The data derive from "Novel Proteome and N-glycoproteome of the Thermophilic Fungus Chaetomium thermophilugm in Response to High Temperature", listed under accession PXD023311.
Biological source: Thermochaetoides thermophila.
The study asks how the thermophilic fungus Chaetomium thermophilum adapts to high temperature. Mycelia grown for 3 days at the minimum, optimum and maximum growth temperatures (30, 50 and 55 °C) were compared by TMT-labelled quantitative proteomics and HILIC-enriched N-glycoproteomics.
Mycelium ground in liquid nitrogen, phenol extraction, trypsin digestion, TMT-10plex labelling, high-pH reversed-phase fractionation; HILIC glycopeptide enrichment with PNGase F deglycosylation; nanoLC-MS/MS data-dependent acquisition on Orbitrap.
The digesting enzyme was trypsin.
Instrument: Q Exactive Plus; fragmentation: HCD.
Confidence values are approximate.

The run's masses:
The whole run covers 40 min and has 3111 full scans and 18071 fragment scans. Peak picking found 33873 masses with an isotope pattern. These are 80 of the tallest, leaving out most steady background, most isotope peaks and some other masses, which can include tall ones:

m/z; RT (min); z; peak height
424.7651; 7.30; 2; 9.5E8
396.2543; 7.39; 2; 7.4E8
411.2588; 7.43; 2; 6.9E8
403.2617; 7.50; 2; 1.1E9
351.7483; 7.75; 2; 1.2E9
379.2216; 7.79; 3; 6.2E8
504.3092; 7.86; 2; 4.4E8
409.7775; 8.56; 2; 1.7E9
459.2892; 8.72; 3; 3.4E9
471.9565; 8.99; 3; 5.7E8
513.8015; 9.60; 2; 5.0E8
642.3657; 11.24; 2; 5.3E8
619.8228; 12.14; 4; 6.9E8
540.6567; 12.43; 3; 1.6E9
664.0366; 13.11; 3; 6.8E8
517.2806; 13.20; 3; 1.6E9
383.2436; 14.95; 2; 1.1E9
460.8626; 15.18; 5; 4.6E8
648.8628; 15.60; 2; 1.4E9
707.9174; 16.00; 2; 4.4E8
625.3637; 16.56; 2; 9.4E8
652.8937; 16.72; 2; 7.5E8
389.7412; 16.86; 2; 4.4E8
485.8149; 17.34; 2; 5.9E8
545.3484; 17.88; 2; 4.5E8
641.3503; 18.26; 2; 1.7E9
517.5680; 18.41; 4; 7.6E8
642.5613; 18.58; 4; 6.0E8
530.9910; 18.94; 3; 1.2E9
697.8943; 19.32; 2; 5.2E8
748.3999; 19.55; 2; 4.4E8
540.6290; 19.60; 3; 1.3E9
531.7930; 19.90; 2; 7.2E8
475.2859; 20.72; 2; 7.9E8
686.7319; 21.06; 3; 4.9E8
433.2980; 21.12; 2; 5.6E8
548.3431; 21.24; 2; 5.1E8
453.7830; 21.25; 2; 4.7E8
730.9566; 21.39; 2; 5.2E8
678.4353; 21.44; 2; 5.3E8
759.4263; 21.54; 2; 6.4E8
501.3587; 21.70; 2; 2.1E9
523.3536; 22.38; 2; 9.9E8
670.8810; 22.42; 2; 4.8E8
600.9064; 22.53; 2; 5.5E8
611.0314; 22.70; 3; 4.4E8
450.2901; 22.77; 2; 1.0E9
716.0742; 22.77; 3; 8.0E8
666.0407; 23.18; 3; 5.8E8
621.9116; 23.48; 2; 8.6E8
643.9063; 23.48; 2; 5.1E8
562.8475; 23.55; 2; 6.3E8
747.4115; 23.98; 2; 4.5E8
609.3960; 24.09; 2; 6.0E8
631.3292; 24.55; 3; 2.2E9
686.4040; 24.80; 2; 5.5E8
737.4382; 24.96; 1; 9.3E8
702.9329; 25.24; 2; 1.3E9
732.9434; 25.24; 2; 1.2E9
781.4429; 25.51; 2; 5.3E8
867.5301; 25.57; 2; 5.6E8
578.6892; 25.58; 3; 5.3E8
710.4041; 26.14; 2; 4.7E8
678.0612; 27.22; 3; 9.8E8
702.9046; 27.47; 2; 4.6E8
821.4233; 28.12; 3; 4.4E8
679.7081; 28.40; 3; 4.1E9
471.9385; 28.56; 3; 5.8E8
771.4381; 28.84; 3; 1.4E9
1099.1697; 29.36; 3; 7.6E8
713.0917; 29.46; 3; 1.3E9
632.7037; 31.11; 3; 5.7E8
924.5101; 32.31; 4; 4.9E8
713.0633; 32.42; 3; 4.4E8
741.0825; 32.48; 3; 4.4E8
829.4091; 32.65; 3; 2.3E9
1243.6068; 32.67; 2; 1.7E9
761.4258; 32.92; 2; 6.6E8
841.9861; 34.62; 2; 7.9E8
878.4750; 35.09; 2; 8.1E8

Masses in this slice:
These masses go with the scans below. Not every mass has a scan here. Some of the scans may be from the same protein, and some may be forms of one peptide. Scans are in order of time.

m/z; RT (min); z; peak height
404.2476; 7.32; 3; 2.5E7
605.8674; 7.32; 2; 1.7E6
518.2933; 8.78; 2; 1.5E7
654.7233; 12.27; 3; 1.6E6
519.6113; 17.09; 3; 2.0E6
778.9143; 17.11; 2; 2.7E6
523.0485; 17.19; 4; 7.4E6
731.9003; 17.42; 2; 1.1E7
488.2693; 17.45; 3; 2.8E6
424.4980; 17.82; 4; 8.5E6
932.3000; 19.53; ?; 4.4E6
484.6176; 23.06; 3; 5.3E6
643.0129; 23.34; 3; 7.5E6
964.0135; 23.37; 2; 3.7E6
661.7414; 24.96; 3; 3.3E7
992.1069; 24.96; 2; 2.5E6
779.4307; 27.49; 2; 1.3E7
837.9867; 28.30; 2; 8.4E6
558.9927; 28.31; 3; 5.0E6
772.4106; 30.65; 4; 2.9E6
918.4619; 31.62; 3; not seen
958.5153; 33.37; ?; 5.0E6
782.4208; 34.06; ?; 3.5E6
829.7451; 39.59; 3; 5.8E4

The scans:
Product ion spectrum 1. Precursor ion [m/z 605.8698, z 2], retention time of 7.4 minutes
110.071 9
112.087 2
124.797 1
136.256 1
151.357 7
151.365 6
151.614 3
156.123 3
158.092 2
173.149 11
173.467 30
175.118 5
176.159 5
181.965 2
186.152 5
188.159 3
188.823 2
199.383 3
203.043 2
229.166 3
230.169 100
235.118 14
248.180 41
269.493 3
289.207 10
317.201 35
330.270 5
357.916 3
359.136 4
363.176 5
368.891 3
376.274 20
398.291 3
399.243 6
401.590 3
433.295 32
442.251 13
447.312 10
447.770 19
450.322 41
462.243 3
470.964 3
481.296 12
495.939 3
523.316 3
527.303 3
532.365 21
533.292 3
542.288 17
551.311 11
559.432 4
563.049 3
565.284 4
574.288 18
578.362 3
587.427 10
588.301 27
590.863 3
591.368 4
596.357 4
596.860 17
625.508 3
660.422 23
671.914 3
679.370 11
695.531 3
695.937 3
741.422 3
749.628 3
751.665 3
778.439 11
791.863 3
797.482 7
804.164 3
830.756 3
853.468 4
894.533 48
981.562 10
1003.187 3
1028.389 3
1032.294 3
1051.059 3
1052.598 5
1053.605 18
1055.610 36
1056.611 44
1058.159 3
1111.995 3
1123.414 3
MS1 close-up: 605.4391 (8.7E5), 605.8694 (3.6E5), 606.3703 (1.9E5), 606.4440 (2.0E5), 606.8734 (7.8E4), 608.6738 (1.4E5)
Candidate: [+229.1629]-SPHQVGK[+229.1629] (strong)
Ions assigned: immonium H at 110.071; intact tag at 230.169; a1 at 289.207; b1 at 317.201; internal-PHQ at 363.176; y1 at 376.274; y5(2+) at 399.243; y2 at 433.295; y6(2+) at 447.770; internal-PHQV at 462.243; a3 at 523.316; y3 at 532.365; b3 at 551.311; prec-H2O(2+) at 596.860; y4 at 660.422; b4 at 679.370; b5 at 778.439; y5 at 797.482; y6 at 894.533

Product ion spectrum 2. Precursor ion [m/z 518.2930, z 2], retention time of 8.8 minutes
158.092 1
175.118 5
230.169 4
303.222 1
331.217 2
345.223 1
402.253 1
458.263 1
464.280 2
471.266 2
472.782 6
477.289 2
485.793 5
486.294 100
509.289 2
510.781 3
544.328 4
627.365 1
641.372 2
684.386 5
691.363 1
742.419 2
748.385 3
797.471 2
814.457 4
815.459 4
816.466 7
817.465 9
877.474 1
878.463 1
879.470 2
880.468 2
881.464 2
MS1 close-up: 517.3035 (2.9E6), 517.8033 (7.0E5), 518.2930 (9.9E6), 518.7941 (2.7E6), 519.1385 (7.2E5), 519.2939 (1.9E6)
Candidate: [+229.1629]-TAAAM[+15.9949]GIR (strong)
Ions assigned: y1-NH3 at 158.092; y1 at 175.118; intact tag at 230.169; a1 at 303.222; b1 at 331.217; y3 at 345.223; b2 at 402.253; prec-CH4SO(2+) at 486.294; prec-H2O(2+) at 509.289; b4 at 544.328; b5-CH4SO at 627.365; y7-CH4SO at 641.372; b6-CH4SO at 684.386; b5 at 691.363; b6 at 748.385; b7-CH4SO at 797.471

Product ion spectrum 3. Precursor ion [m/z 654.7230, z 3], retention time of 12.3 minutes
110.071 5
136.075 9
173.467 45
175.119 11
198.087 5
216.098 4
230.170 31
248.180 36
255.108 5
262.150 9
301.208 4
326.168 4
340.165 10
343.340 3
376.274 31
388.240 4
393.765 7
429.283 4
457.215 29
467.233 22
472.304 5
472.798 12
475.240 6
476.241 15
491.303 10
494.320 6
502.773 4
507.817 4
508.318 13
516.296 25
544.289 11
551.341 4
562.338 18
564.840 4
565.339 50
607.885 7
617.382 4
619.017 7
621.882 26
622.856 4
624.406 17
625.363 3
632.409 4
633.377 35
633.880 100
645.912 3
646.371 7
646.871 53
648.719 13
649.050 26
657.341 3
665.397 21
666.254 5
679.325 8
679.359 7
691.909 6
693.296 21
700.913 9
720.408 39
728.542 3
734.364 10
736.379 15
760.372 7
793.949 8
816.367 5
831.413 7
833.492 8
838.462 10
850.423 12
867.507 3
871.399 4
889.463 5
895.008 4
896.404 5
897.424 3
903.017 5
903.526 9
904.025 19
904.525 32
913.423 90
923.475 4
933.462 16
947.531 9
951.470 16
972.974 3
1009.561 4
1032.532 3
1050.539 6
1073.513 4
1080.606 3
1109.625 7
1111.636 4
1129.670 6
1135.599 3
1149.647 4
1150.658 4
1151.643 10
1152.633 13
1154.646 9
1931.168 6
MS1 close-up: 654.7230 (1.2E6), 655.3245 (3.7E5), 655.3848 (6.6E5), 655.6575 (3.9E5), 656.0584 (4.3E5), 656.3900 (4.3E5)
Candidate: [+229.1629]-K[+229.1629]AQASANLSAADK[+229.1629] (very strong)
Ions assigned: intact tag at 230.170; y1 at 376.274; b3(2+) at 393.765; b4(2+) at 429.283; b5(2+) at 472.798; y2 at 491.303; b6(2+) at 508.318; y3 at 562.338; b7(2+) at 565.339; b8(2+) at 621.882; y4 at 633.377; prec-H2O(3+) at 648.719; prec-NH3(3+) at 649.050; b9(2+) at 665.397; b10-H2O(2+) at 691.909; b10(2+) at 700.913; y5 at 720.408; b12(2+) at 793.949; y6 at 833.492; y7 at 947.531; b7 at 1129.670

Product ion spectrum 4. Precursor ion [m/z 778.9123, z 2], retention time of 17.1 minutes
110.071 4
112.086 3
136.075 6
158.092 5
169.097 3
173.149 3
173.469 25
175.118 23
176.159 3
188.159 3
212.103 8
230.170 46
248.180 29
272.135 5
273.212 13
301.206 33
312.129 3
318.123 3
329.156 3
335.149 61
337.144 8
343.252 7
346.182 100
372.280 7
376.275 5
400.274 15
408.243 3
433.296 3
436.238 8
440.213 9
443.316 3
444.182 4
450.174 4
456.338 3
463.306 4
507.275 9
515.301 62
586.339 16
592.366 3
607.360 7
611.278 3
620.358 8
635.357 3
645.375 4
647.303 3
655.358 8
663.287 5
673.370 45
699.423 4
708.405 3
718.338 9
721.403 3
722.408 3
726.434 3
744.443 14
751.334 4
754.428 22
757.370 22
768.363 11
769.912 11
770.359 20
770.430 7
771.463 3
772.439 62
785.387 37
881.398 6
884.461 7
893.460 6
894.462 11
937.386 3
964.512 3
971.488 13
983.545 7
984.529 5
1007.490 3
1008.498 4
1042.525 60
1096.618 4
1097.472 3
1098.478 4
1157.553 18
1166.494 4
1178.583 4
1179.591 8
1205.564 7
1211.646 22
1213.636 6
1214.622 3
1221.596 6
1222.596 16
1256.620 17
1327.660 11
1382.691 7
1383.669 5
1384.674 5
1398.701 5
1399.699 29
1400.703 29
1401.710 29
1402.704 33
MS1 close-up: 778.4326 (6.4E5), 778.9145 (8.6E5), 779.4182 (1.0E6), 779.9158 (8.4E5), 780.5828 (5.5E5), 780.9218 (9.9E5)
Candidate: [+229.1629]-AVDASVPNIDGNR (very strong)
Ions assigned: immonium R-NH3 at 112.086; y1-NH3 at 158.092; y1 at 175.118; internal-PN at 212.103; intact tag at 230.170; y2-NH3 at 272.135; a1 at 273.212; b1 at 301.206; y3-NH3 at 329.156; y3 at 346.182; a2 at 372.280; b2 at 400.274; internal-PNID at 440.213; y4-NH3 at 444.182; b3 at 515.301; b4 at 586.339; internal-PNIDGN at 611.278; a5 at 645.375; b5-H2O at 655.358; b5 at 673.370; a6 at 744.443; b6-H2O at 754.428; y7-NH3 at 768.363; prec-H2O(2+) at 769.912; b6 at 772.439; y7 at 785.387; y8 at 884.461; y9 at 971.488; y10 at 1042.525; b9 at 1096.618; y11 at 1157.553; b10 at 1211.646; y12 at 1256.620

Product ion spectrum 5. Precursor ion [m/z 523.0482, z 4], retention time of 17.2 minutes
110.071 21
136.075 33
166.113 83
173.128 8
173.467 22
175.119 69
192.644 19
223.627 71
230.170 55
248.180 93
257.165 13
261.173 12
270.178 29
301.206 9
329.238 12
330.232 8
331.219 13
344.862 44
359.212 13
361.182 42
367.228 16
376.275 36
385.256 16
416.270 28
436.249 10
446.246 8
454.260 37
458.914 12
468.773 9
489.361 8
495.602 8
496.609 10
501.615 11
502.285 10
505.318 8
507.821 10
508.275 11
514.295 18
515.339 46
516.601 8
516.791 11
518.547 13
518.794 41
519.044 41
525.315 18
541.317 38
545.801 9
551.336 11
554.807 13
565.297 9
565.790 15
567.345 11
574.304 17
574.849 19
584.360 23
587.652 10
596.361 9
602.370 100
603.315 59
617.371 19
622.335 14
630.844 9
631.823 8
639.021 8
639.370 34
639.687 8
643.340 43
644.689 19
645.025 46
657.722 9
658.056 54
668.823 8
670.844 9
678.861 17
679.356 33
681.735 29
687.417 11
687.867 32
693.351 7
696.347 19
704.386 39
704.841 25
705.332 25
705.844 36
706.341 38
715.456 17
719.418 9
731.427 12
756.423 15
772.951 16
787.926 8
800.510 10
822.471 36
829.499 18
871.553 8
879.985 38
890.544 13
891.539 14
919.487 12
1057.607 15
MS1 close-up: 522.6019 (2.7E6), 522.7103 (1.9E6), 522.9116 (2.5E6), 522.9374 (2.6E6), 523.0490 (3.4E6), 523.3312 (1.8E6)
Candidate: [+229.1629]-VSVSINLDK[+229.1629]NDDRR (very strong)
Ions assigned: y2(2+) at 166.113; y1 at 175.119; y3(2+) at 223.627; intact tag at 230.170; b1 at 329.238; y2 at 331.219; y6(3+) at 344.862; b2 at 416.270; y3 at 446.246; y9(3+) at 458.914; y10(3+) at 496.609; y6-NH3(2+) at 508.275; b3 at 515.339; y6(2+) at 516.791; prec-H2O(4+) at 518.547; prec-NH3(4+) at 518.794; prec-NH3(4+) iso1 at 519.044; y7-H2O(2+) at 565.297; y7-NH3(2+) at 565.790; y7(2+) at 574.304; b4-H2O at 584.360; y13(3+) at 587.652; b4 at 602.370; y8-NH3(2+) at 622.335; y8(2+) at 630.844; b13(3+) at 639.021; y9-H2O(2+) at 678.861; y9-NH3(2+) at 679.356; y9(2+) at 687.867; b5 at 715.456; y11(2+) at 787.926; b11(2+) at 822.471; b6 at 829.499; b12(2+) at 879.985; b8 at 1057.607

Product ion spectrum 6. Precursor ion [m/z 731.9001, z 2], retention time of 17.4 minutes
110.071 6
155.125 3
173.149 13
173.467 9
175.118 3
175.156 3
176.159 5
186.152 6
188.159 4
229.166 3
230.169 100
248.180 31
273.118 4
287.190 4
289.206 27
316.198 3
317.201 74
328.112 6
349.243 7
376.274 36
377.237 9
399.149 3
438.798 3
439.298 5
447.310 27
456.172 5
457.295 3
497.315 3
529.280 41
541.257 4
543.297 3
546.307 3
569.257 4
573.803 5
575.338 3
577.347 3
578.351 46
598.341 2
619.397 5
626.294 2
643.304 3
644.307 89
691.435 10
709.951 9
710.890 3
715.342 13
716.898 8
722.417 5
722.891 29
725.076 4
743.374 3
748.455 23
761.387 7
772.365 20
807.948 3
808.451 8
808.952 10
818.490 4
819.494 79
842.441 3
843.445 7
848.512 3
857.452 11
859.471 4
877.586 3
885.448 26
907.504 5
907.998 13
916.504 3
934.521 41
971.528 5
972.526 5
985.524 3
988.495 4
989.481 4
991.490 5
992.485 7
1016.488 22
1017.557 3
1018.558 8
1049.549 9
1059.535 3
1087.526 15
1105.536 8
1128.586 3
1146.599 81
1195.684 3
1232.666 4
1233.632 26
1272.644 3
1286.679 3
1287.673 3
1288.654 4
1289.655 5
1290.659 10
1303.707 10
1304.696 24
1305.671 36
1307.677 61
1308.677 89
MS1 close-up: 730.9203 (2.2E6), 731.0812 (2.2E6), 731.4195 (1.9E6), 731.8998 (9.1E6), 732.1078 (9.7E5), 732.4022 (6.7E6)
Candidate: [+229.1629]-SPDDAGIMAK[+229.1629] (very strong)
Ions assigned: intact tag at 230.169; a1 at 289.206; b1 at 317.201; internal-PDD at 328.112; y1 at 376.274; internal-PDDA at 399.149; y2 at 447.310; internal-PDDAG at 456.172; b3 at 529.280; internal-PDDAGI at 569.257; y9(2+) at 573.803; y3 at 578.351; b4-H2O at 626.294; b4 at 644.307; y4 at 691.435; b5 at 715.342; prec-H2O(2+) at 722.891; y5 at 748.455; b6 at 772.365; y6 at 819.494; a7 at 857.452; b7 at 885.448; y7-H2O at 916.504; y7 at 934.521; a8 at 988.495; b8 at 1016.488; y8 at 1049.549; a9 at 1059.535; b9 at 1087.526; y9-H2O at 1128.586; y9 at 1146.599

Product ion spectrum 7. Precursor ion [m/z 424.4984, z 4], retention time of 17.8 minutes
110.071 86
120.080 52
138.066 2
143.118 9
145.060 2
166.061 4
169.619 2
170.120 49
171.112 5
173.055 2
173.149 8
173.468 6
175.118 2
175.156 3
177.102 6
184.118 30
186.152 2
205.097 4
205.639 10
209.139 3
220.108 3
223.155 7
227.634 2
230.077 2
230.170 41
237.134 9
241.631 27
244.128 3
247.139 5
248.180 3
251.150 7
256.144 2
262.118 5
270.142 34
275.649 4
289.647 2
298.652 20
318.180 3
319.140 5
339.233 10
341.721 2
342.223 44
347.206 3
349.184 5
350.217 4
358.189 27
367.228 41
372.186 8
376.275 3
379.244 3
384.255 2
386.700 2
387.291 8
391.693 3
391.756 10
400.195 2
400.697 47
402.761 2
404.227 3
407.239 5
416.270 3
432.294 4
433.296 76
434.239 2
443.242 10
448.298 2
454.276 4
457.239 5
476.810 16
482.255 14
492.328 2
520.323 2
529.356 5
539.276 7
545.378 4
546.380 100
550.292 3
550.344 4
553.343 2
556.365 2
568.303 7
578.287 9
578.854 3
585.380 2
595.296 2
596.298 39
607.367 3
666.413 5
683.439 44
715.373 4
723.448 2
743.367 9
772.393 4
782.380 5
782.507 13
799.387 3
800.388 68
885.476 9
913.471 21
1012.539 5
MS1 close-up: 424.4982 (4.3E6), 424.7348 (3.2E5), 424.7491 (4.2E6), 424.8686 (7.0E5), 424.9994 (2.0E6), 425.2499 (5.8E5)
Candidate: no peptide assigned

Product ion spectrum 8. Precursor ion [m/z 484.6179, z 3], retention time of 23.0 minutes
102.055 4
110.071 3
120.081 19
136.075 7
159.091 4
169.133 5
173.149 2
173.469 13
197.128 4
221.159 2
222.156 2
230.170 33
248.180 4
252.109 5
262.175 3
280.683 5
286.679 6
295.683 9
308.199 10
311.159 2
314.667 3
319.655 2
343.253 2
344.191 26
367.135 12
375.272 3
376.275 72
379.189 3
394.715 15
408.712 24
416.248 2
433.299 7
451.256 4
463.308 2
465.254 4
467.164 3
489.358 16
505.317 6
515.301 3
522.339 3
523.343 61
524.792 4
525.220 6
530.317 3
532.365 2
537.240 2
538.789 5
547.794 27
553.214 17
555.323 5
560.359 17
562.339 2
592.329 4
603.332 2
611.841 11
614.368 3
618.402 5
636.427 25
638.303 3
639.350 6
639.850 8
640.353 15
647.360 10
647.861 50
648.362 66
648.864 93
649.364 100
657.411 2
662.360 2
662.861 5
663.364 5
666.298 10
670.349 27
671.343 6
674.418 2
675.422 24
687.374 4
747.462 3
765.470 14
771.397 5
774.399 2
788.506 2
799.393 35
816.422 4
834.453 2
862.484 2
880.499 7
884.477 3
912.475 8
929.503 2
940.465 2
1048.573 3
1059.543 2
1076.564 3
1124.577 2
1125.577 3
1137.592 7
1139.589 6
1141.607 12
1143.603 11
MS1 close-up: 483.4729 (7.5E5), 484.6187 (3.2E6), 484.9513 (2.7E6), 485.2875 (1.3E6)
Candidate: [+229.1629]-WRDELFK[+229.1629] (very strong)
Ions assigned: immonium E at 102.055; immonium F at 120.081; immonium W at 159.091; intact tag at 230.170; y2(2+) at 262.175; b2(2+) at 286.679; b3(2+) at 344.191; y1 at 376.275; b4(2+) at 408.712; b1 at 416.248; b5(2+) at 465.254; y2 at 523.343; b6(2+) at 538.789; b2-NH3 at 555.323; y3 at 636.427; b3-NH3 at 670.349; b3 at 687.374; y4-H2O at 747.462; y4 at 765.470; b4-NH3 at 799.393; b4 at 816.422; y5-H2O at 862.484; y5 at 880.499; b5-NH3 at 912.475; b5 at 929.503; a6 at 1048.573; b6-NH3 at 1059.543; b6 at 1076.564

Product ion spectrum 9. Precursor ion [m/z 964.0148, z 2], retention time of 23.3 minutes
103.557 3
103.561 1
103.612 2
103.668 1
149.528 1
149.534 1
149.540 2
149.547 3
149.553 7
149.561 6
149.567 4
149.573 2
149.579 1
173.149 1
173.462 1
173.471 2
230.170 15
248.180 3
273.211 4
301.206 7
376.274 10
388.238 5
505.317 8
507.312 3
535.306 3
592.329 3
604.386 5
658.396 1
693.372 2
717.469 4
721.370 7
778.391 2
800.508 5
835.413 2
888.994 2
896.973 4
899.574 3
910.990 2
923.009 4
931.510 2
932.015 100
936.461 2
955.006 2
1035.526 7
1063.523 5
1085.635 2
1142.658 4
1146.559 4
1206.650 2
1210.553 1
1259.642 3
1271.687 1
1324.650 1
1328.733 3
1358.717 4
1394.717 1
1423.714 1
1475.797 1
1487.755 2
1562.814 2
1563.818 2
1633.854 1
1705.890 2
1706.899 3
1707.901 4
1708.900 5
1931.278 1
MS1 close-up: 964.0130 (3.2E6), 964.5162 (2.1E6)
Candidate: [+229.1629]-ASFGEGGEVM[+15.9949]LVEK[+229.1629] (very strong)
Ions assigned: intact tag at 230.170; a1 at 273.211; b1 at 301.206; y1 at 376.274; b2 at 388.238; y2 at 505.317; a3 at 507.312; b3 at 535.306; b4 at 592.329; y3 at 604.386; a5 at 693.372; y4 at 717.469; b5 at 721.370; b6 at 778.391; y5-CH4SO at 800.508; b7 at 835.413; y6-CH4SO at 899.574; prec-CH4SO(2+) at 932.015; prec-H2O(2+) at 955.006; a9 at 1035.526; b9 at 1063.523; y8-CH4SO at 1085.635; y9-CH4SO at 1142.658; b10-CH4SO at 1146.559; y9 at 1206.650; b10 at 1210.553; b11-CH4SO at 1259.642; b12-CH4SO at 1358.717; y12-CH4SO at 1475.797; b13-CH4SO at 1487.755; y13-CH4SO at 1562.814; y13-CH4SO iso1 at 1563.818

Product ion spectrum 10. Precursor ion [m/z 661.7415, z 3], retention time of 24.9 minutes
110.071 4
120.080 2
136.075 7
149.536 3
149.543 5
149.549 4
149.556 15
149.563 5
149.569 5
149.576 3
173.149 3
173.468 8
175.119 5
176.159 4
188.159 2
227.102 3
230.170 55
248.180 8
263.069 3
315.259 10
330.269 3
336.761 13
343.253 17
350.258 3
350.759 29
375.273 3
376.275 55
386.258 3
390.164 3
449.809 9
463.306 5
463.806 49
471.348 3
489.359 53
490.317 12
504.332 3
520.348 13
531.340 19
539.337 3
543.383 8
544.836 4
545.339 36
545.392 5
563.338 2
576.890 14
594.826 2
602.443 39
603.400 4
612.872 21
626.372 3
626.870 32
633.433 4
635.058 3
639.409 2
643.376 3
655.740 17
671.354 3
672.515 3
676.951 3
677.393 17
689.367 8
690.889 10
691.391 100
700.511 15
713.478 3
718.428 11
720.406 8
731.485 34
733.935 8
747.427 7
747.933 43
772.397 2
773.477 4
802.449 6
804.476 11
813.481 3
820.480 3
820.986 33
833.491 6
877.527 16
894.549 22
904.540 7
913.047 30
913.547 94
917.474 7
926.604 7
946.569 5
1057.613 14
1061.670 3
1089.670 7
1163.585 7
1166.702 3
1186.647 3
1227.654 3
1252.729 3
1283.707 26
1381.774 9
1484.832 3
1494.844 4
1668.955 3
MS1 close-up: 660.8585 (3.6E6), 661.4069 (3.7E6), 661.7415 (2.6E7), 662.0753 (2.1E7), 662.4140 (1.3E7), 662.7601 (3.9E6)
Candidate: [+229.1629]-IK[+229.1629]PEYYEIIK[+229.1629] (very strong)
Ions assigned: immonium Y at 136.075; internal-PE at 227.102; intact tag at 230.170; a1 at 315.259; b1 at 343.253; b2(2+) at 350.759; y1 at 376.275; internal-PEY at 390.164; b4(2+) at 463.806; y2-H2O at 471.348; y2 at 489.359; b5(2+) at 545.339; y3 at 602.443; b6(2+) at 626.870; prec-H2O(3+) at 655.740; a2 at 672.515; b7(2+) at 691.391; b2 at 700.511; y4-H2O at 713.478; y4 at 731.485; internal-K[+229.1629]PEY at 747.427; b8(2+) at 747.933; b9(2+) at 804.476; y9(2+) at 820.986; y5-NH3 at 877.527; y5 at 894.549; b4 at 926.604; y6 at 1057.613; a5 at 1061.670; b5 at 1089.670; y7 at 1186.647; b6 at 1252.729; y8 at 1283.707; b7 at 1381.774

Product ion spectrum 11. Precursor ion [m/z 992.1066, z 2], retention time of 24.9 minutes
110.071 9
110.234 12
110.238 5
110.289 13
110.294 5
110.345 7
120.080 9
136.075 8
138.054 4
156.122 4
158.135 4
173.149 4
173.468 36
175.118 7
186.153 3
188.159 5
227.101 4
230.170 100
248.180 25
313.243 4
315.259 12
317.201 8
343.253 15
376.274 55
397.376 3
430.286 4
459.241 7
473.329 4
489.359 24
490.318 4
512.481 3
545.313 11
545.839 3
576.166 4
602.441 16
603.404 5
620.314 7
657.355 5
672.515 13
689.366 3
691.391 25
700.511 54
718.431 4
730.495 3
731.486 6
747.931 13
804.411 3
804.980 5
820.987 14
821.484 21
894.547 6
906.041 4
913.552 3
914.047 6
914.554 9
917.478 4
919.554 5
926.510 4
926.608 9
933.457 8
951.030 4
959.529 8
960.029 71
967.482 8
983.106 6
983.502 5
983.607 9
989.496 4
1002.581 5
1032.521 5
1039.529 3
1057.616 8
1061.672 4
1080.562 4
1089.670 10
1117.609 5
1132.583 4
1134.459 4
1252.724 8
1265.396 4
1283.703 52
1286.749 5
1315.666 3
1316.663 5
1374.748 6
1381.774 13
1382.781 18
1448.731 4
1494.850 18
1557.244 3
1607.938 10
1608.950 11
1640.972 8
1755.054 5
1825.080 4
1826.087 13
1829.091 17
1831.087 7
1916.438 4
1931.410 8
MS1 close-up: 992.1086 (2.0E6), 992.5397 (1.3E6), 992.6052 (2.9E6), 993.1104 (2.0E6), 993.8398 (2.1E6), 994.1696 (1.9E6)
The same neutral mass as scan 10, in a different charge state and at about the same time. Recurring here: that scan's y1, y2, y3, y4, y5, y6, y8 and y9(2+).
Candidate: [+229.1629]-IK[+229.1629]PEYYEIIK[+229.1629] (very strong)
Ions assigned: immonium Y at 136.075; intact tag at 230.170; a1 at 315.259; b1 at 343.253; y1 at 376.274; y2 at 489.359; y3 at 602.441; a2 at 672.515; b7(2+) at 691.391; b2 at 700.511; y4 at 731.486; b8(2+) at 747.931; y9(2+) at 820.987; y9(2+) iso1 at 821.484; y5 at 894.547; b4 at 926.608; prec-H2O(2+) at 983.106; prec-NH3(2+) at 983.607; y6 at 1057.616; a5 at 1061.672; b5 at 1089.670; b6 at 1252.724; y8 at 1283.703; b7 at 1381.774; b7 iso1 at 1382.781; b8 at 1494.850; b9 at 1607.938; b9 iso1 at 1608.950; y9 at 1640.972

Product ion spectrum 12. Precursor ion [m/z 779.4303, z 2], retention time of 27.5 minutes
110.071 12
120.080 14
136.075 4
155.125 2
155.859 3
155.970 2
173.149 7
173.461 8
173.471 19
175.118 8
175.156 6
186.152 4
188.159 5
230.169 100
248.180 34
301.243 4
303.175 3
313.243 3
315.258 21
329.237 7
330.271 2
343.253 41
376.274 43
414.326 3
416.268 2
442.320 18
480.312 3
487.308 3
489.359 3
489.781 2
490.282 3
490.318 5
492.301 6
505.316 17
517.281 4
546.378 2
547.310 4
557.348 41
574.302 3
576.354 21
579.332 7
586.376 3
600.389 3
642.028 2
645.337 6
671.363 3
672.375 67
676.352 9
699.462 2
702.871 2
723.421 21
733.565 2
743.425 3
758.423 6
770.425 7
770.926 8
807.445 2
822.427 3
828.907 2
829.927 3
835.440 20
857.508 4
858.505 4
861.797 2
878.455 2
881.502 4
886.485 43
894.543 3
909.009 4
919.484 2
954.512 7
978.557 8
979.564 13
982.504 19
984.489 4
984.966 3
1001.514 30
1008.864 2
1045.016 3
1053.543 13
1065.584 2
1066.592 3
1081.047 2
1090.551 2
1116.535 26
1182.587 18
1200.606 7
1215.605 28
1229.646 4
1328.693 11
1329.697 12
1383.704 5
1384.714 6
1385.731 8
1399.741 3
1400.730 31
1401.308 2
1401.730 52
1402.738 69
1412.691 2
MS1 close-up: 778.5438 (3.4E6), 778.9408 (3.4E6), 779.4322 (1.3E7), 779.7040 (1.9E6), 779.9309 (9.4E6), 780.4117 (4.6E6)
Candidate: [+229.1629]-LVDDYFAEK[+229.1629] (very strong)
Ions assigned: immonium F at 120.080; immonium Y at 136.075; intact tag at 230.169; a1 at 315.258; b1 at 343.253; y1 at 376.274; a2 at 414.326; b2 at 442.320; y2-H2O at 487.308; y2 at 505.316; b3 at 557.348; y3 at 576.354; b4 at 672.375; y4 at 723.421; prec-H2O(2+) at 770.425; prec-H2O(2+) iso1 at 770.926; a5 at 807.445; b5 at 835.440; y5 at 886.485; a6 at 954.512; b6 at 982.504; y6-NH3 at 984.489; y6 at 1001.514; b7 at 1053.543; y7 at 1116.535; b8 at 1182.587; y8 at 1215.605

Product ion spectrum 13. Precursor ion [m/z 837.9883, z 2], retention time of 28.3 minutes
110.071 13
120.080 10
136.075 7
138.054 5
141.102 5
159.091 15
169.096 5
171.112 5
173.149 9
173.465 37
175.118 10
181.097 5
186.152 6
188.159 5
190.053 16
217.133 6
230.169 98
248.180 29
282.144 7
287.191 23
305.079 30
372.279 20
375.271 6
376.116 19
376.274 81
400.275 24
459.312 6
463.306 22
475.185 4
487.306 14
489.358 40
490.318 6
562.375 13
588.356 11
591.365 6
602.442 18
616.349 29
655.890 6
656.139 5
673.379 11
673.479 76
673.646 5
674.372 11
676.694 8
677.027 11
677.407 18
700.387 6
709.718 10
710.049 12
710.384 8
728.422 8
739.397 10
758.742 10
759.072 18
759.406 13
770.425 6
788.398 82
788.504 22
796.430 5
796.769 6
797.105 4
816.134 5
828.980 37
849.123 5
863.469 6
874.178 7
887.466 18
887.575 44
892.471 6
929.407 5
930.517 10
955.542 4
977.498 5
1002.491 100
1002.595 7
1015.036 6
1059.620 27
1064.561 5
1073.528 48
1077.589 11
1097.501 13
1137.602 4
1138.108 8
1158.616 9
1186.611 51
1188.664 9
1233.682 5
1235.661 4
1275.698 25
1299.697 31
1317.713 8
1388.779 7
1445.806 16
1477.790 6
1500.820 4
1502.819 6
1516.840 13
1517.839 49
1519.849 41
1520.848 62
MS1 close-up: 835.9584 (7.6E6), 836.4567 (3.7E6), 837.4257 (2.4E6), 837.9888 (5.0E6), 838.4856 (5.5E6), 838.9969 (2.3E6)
Candidate: [+229.1629]-GLSEGDVDALLK[+229.1629] (very strong)
Ions assigned: intact tag at 230.169; b1 at 287.191; a2 at 372.279; y1 at 376.274; b2 at 400.275; a3 at 459.312; b3 at 487.306; y2 at 489.358; a4 at 588.356; y3 at 602.442; b4 at 616.349; y4 at 673.479; b6 at 788.398; y5 at 788.504; prec-H2O(2+) at 828.980; b7 at 887.466; y6 at 887.575; b8 at 1002.491; y7 at 1002.595; y8 at 1059.620; b9 at 1073.528; a10 at 1158.616; b10 at 1186.611; y9 at 1188.664; y10 at 1275.698; b11 at 1299.697; y11 at 1388.779

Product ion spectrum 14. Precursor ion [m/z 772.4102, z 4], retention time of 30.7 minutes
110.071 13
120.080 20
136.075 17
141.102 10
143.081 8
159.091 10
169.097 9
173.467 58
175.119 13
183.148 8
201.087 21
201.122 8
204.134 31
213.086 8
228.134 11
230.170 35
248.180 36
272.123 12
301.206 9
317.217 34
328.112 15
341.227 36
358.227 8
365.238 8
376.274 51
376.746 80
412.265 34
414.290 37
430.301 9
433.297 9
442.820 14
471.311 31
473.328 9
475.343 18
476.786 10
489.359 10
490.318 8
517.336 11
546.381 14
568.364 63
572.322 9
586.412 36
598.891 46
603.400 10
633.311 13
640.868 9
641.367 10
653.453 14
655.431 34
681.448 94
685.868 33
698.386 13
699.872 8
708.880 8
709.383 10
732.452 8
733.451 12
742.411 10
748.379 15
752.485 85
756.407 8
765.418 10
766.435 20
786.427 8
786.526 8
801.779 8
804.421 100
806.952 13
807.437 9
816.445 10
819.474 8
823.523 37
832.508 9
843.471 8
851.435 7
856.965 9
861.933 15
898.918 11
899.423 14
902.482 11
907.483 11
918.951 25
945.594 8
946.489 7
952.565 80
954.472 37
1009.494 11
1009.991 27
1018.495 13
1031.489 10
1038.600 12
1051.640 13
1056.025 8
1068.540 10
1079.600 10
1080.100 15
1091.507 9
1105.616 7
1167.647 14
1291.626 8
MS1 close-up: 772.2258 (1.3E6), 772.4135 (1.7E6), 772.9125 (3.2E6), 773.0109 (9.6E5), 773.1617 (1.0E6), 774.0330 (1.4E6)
Candidate: [+229.1629]-ALPGLAAEVQANDPDDIEYE[+57.0215]SLLK[+229.1629] (weak)
Ions assigned: immonium Y at 136.075; intact tag at 230.170; internal-AAE at 272.123; b1 at 301.206; internal-DPD at 328.112; y1 at 376.274; b2 at 414.290; y2 at 489.359; b4 at 568.364; y8(2+) at 640.868; y8(2+) iso1 at 641.367; a5 at 653.453; b5 at 681.448; y9(2+) at 698.386; b6 at 752.485; y11(2+) at 804.421; b7 at 823.523; y12(2+) at 861.933; y13(2+) at 918.951; b8 at 952.565; y14(2+) at 954.472; y15-H2O(2+) at 1009.494; y15-NH3(2+) at 1009.991; y15(2+) at 1018.495; y6 at 1038.600; b9 at 1051.640; y7 at 1167.647

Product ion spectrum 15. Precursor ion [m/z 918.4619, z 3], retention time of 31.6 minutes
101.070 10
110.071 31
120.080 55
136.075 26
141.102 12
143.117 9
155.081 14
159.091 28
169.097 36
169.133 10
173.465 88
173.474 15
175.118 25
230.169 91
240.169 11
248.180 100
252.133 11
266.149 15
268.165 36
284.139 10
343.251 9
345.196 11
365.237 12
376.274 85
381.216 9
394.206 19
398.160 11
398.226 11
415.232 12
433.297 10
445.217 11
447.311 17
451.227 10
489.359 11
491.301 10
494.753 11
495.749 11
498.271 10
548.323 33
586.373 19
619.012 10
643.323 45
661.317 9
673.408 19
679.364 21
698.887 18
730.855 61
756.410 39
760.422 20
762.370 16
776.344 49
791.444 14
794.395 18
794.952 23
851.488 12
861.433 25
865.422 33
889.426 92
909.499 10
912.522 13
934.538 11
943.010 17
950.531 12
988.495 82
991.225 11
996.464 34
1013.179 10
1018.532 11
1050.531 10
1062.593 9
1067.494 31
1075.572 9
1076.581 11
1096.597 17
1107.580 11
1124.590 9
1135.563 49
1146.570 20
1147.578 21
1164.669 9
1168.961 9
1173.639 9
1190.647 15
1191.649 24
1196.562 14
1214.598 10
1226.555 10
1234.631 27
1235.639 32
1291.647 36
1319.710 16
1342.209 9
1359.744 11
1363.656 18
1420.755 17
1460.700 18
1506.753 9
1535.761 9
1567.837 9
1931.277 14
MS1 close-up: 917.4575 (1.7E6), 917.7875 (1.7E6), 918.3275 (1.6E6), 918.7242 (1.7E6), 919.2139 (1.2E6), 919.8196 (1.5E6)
Candidate: [+229.1629]-C[+57.0215]EEAGIVFVGPPAQAMADMGDK[+229.1629] at M+2 (strong)
Ions assigned: immonium Q at 101.070; immonium F at 120.080; intact tag at 230.169; internal-GPP at 252.133; y3-NH3(2+) at 266.149; y1 at 376.274; internal-PPAQ at 394.206; y2 at 491.301; y3 at 548.323; y4 at 679.364; y12(2+) at 730.855; b5 at 776.344; y5 at 794.395; a6 at 861.433; y6 at 865.422; b6 at 889.426; b7 at 988.495; y7 at 996.464; y8 at 1067.494; b8 at 1135.563; b9 at 1234.631; b9 iso1 at 1235.639; b10 at 1291.647; y11 at 1363.656; y12 at 1460.700

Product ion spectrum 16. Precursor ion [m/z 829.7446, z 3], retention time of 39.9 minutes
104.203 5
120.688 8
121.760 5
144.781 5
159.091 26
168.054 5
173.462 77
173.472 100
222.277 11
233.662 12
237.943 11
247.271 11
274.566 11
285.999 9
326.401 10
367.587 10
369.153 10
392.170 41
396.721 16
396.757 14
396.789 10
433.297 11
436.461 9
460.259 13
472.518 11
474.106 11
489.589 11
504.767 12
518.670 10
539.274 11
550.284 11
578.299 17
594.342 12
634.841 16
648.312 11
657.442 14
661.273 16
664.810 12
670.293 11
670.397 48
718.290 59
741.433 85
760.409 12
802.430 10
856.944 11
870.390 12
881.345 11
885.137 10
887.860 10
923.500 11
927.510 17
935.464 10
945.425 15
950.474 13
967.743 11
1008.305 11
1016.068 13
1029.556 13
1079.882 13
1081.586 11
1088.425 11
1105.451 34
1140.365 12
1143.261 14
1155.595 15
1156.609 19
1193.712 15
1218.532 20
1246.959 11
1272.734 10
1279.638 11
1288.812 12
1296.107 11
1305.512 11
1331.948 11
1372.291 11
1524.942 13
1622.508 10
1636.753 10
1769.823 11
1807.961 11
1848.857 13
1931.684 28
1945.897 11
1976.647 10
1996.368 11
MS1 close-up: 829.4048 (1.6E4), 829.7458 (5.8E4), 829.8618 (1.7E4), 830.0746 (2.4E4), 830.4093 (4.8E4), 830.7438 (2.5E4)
Candidate: not identified

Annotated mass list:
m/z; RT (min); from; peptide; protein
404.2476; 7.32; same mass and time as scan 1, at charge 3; [+229.1629]-SPHQVGK[+229.1629]; Acetyl-CoA hydrolase (G0S1X1)
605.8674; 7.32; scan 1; [+229.1629]-SPHQVGK[+229.1629]; Acetyl-CoA hydrolase (G0S1X1)
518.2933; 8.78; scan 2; [+229.1629]-TAAAM[+15.9949]GIR; Acetyl-CoA hydrolase (G0S1X1)
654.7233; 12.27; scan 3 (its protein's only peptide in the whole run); [+229.1629]-K[+229.1629]AQASANLSAADK[+229.1629]; Pseudouridine synthase-like protein (G0SFG3) (rests on one peptide)
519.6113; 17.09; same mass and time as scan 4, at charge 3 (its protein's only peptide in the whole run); [+229.1629]-AVDASVPNIDGNR; Putative transporter protein (G0RXW5) (rests on one peptide)
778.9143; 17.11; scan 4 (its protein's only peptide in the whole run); [+229.1629]-AVDASVPNIDGNR; Putative transporter protein (G0RXW5) (rests on one peptide)
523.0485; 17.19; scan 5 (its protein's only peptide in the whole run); [+229.1629]-VSVSINLDK[+229.1629]NDDRR; DUF8035 domain-containing protein (G0S1R6) (rests on one peptide)
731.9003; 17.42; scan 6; [+229.1629]-SPDDAGIMAK[+229.1629]; Cofilin (G0RYB2)
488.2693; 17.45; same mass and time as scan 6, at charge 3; [+229.1629]-SPDDAGIMAK[+229.1629]; Cofilin (G0RYB2)
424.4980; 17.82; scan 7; not assigned; -
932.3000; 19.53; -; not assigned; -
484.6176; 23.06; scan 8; [+229.1629]-WRDELFK[+229.1629]; Acetyl-CoA hydrolase (G0S1X1)
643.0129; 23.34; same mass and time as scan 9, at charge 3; [+229.1629]-ASFGEGGEVM[+15.9949]LVEK[+229.1629]; Acetyl-CoA hydrolase (G0S1X1)
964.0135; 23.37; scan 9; [+229.1629]-ASFGEGGEVM[+15.9949]LVEK[+229.1629]; Acetyl-CoA hydrolase (G0S1X1)
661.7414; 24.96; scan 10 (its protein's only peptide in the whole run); [+229.1629]-IK[+229.1629]PEYYEIIK[+229.1629]; Squalene synthase (G0SAU6) (rests on one peptide)
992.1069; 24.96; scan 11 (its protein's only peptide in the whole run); [+229.1629]-IK[+229.1629]PEYYEIIK[+229.1629]; Squalene synthase (G0SAU6) (rests on one peptide)
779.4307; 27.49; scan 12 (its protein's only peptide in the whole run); [+229.1629]-LVDDYFAEK[+229.1629]; Aminotransferase-like protein (G0S642) (rests on one peptide)
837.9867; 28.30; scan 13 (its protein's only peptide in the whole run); [+229.1629]-GLSEGDVDALLK[+229.1629]; Peroxisomal membrane protein PEX14 (G0RY02) (rests on one peptide)
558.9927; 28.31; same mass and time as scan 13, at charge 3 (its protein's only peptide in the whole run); [+229.1629]-GLSEGDVDALLK[+229.1629]; Peroxisomal membrane protein PEX14 (G0RY02) (rests on one peptide)
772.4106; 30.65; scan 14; [+229.1629]-ALPGLAAEVQANDPDDIEYE[+57.0215]SLLK[+229.1629] (uncertain); Cofilin (G0RYB2), if the peptide is right
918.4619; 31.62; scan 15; [+229.1629]-C[+57.0215]EEAGIVFVGPPAQAMADMGDK[+229.1629] at M+2; Acetyl-CoA hydrolase (G0S1X1)
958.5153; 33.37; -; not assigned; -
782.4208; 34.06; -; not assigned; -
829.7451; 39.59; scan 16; not assigned; -

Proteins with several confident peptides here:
- Scans 1, 2, 8, 9 and 15: 5 peptides of Acetyl-CoA hydrolase (CTHT_0015140, G0S1X1, Chaetomium thermophilum). These scans cover residues 97-103, 712-719, 785-806, 880-893 and 1145-1151 of its 1587 residues.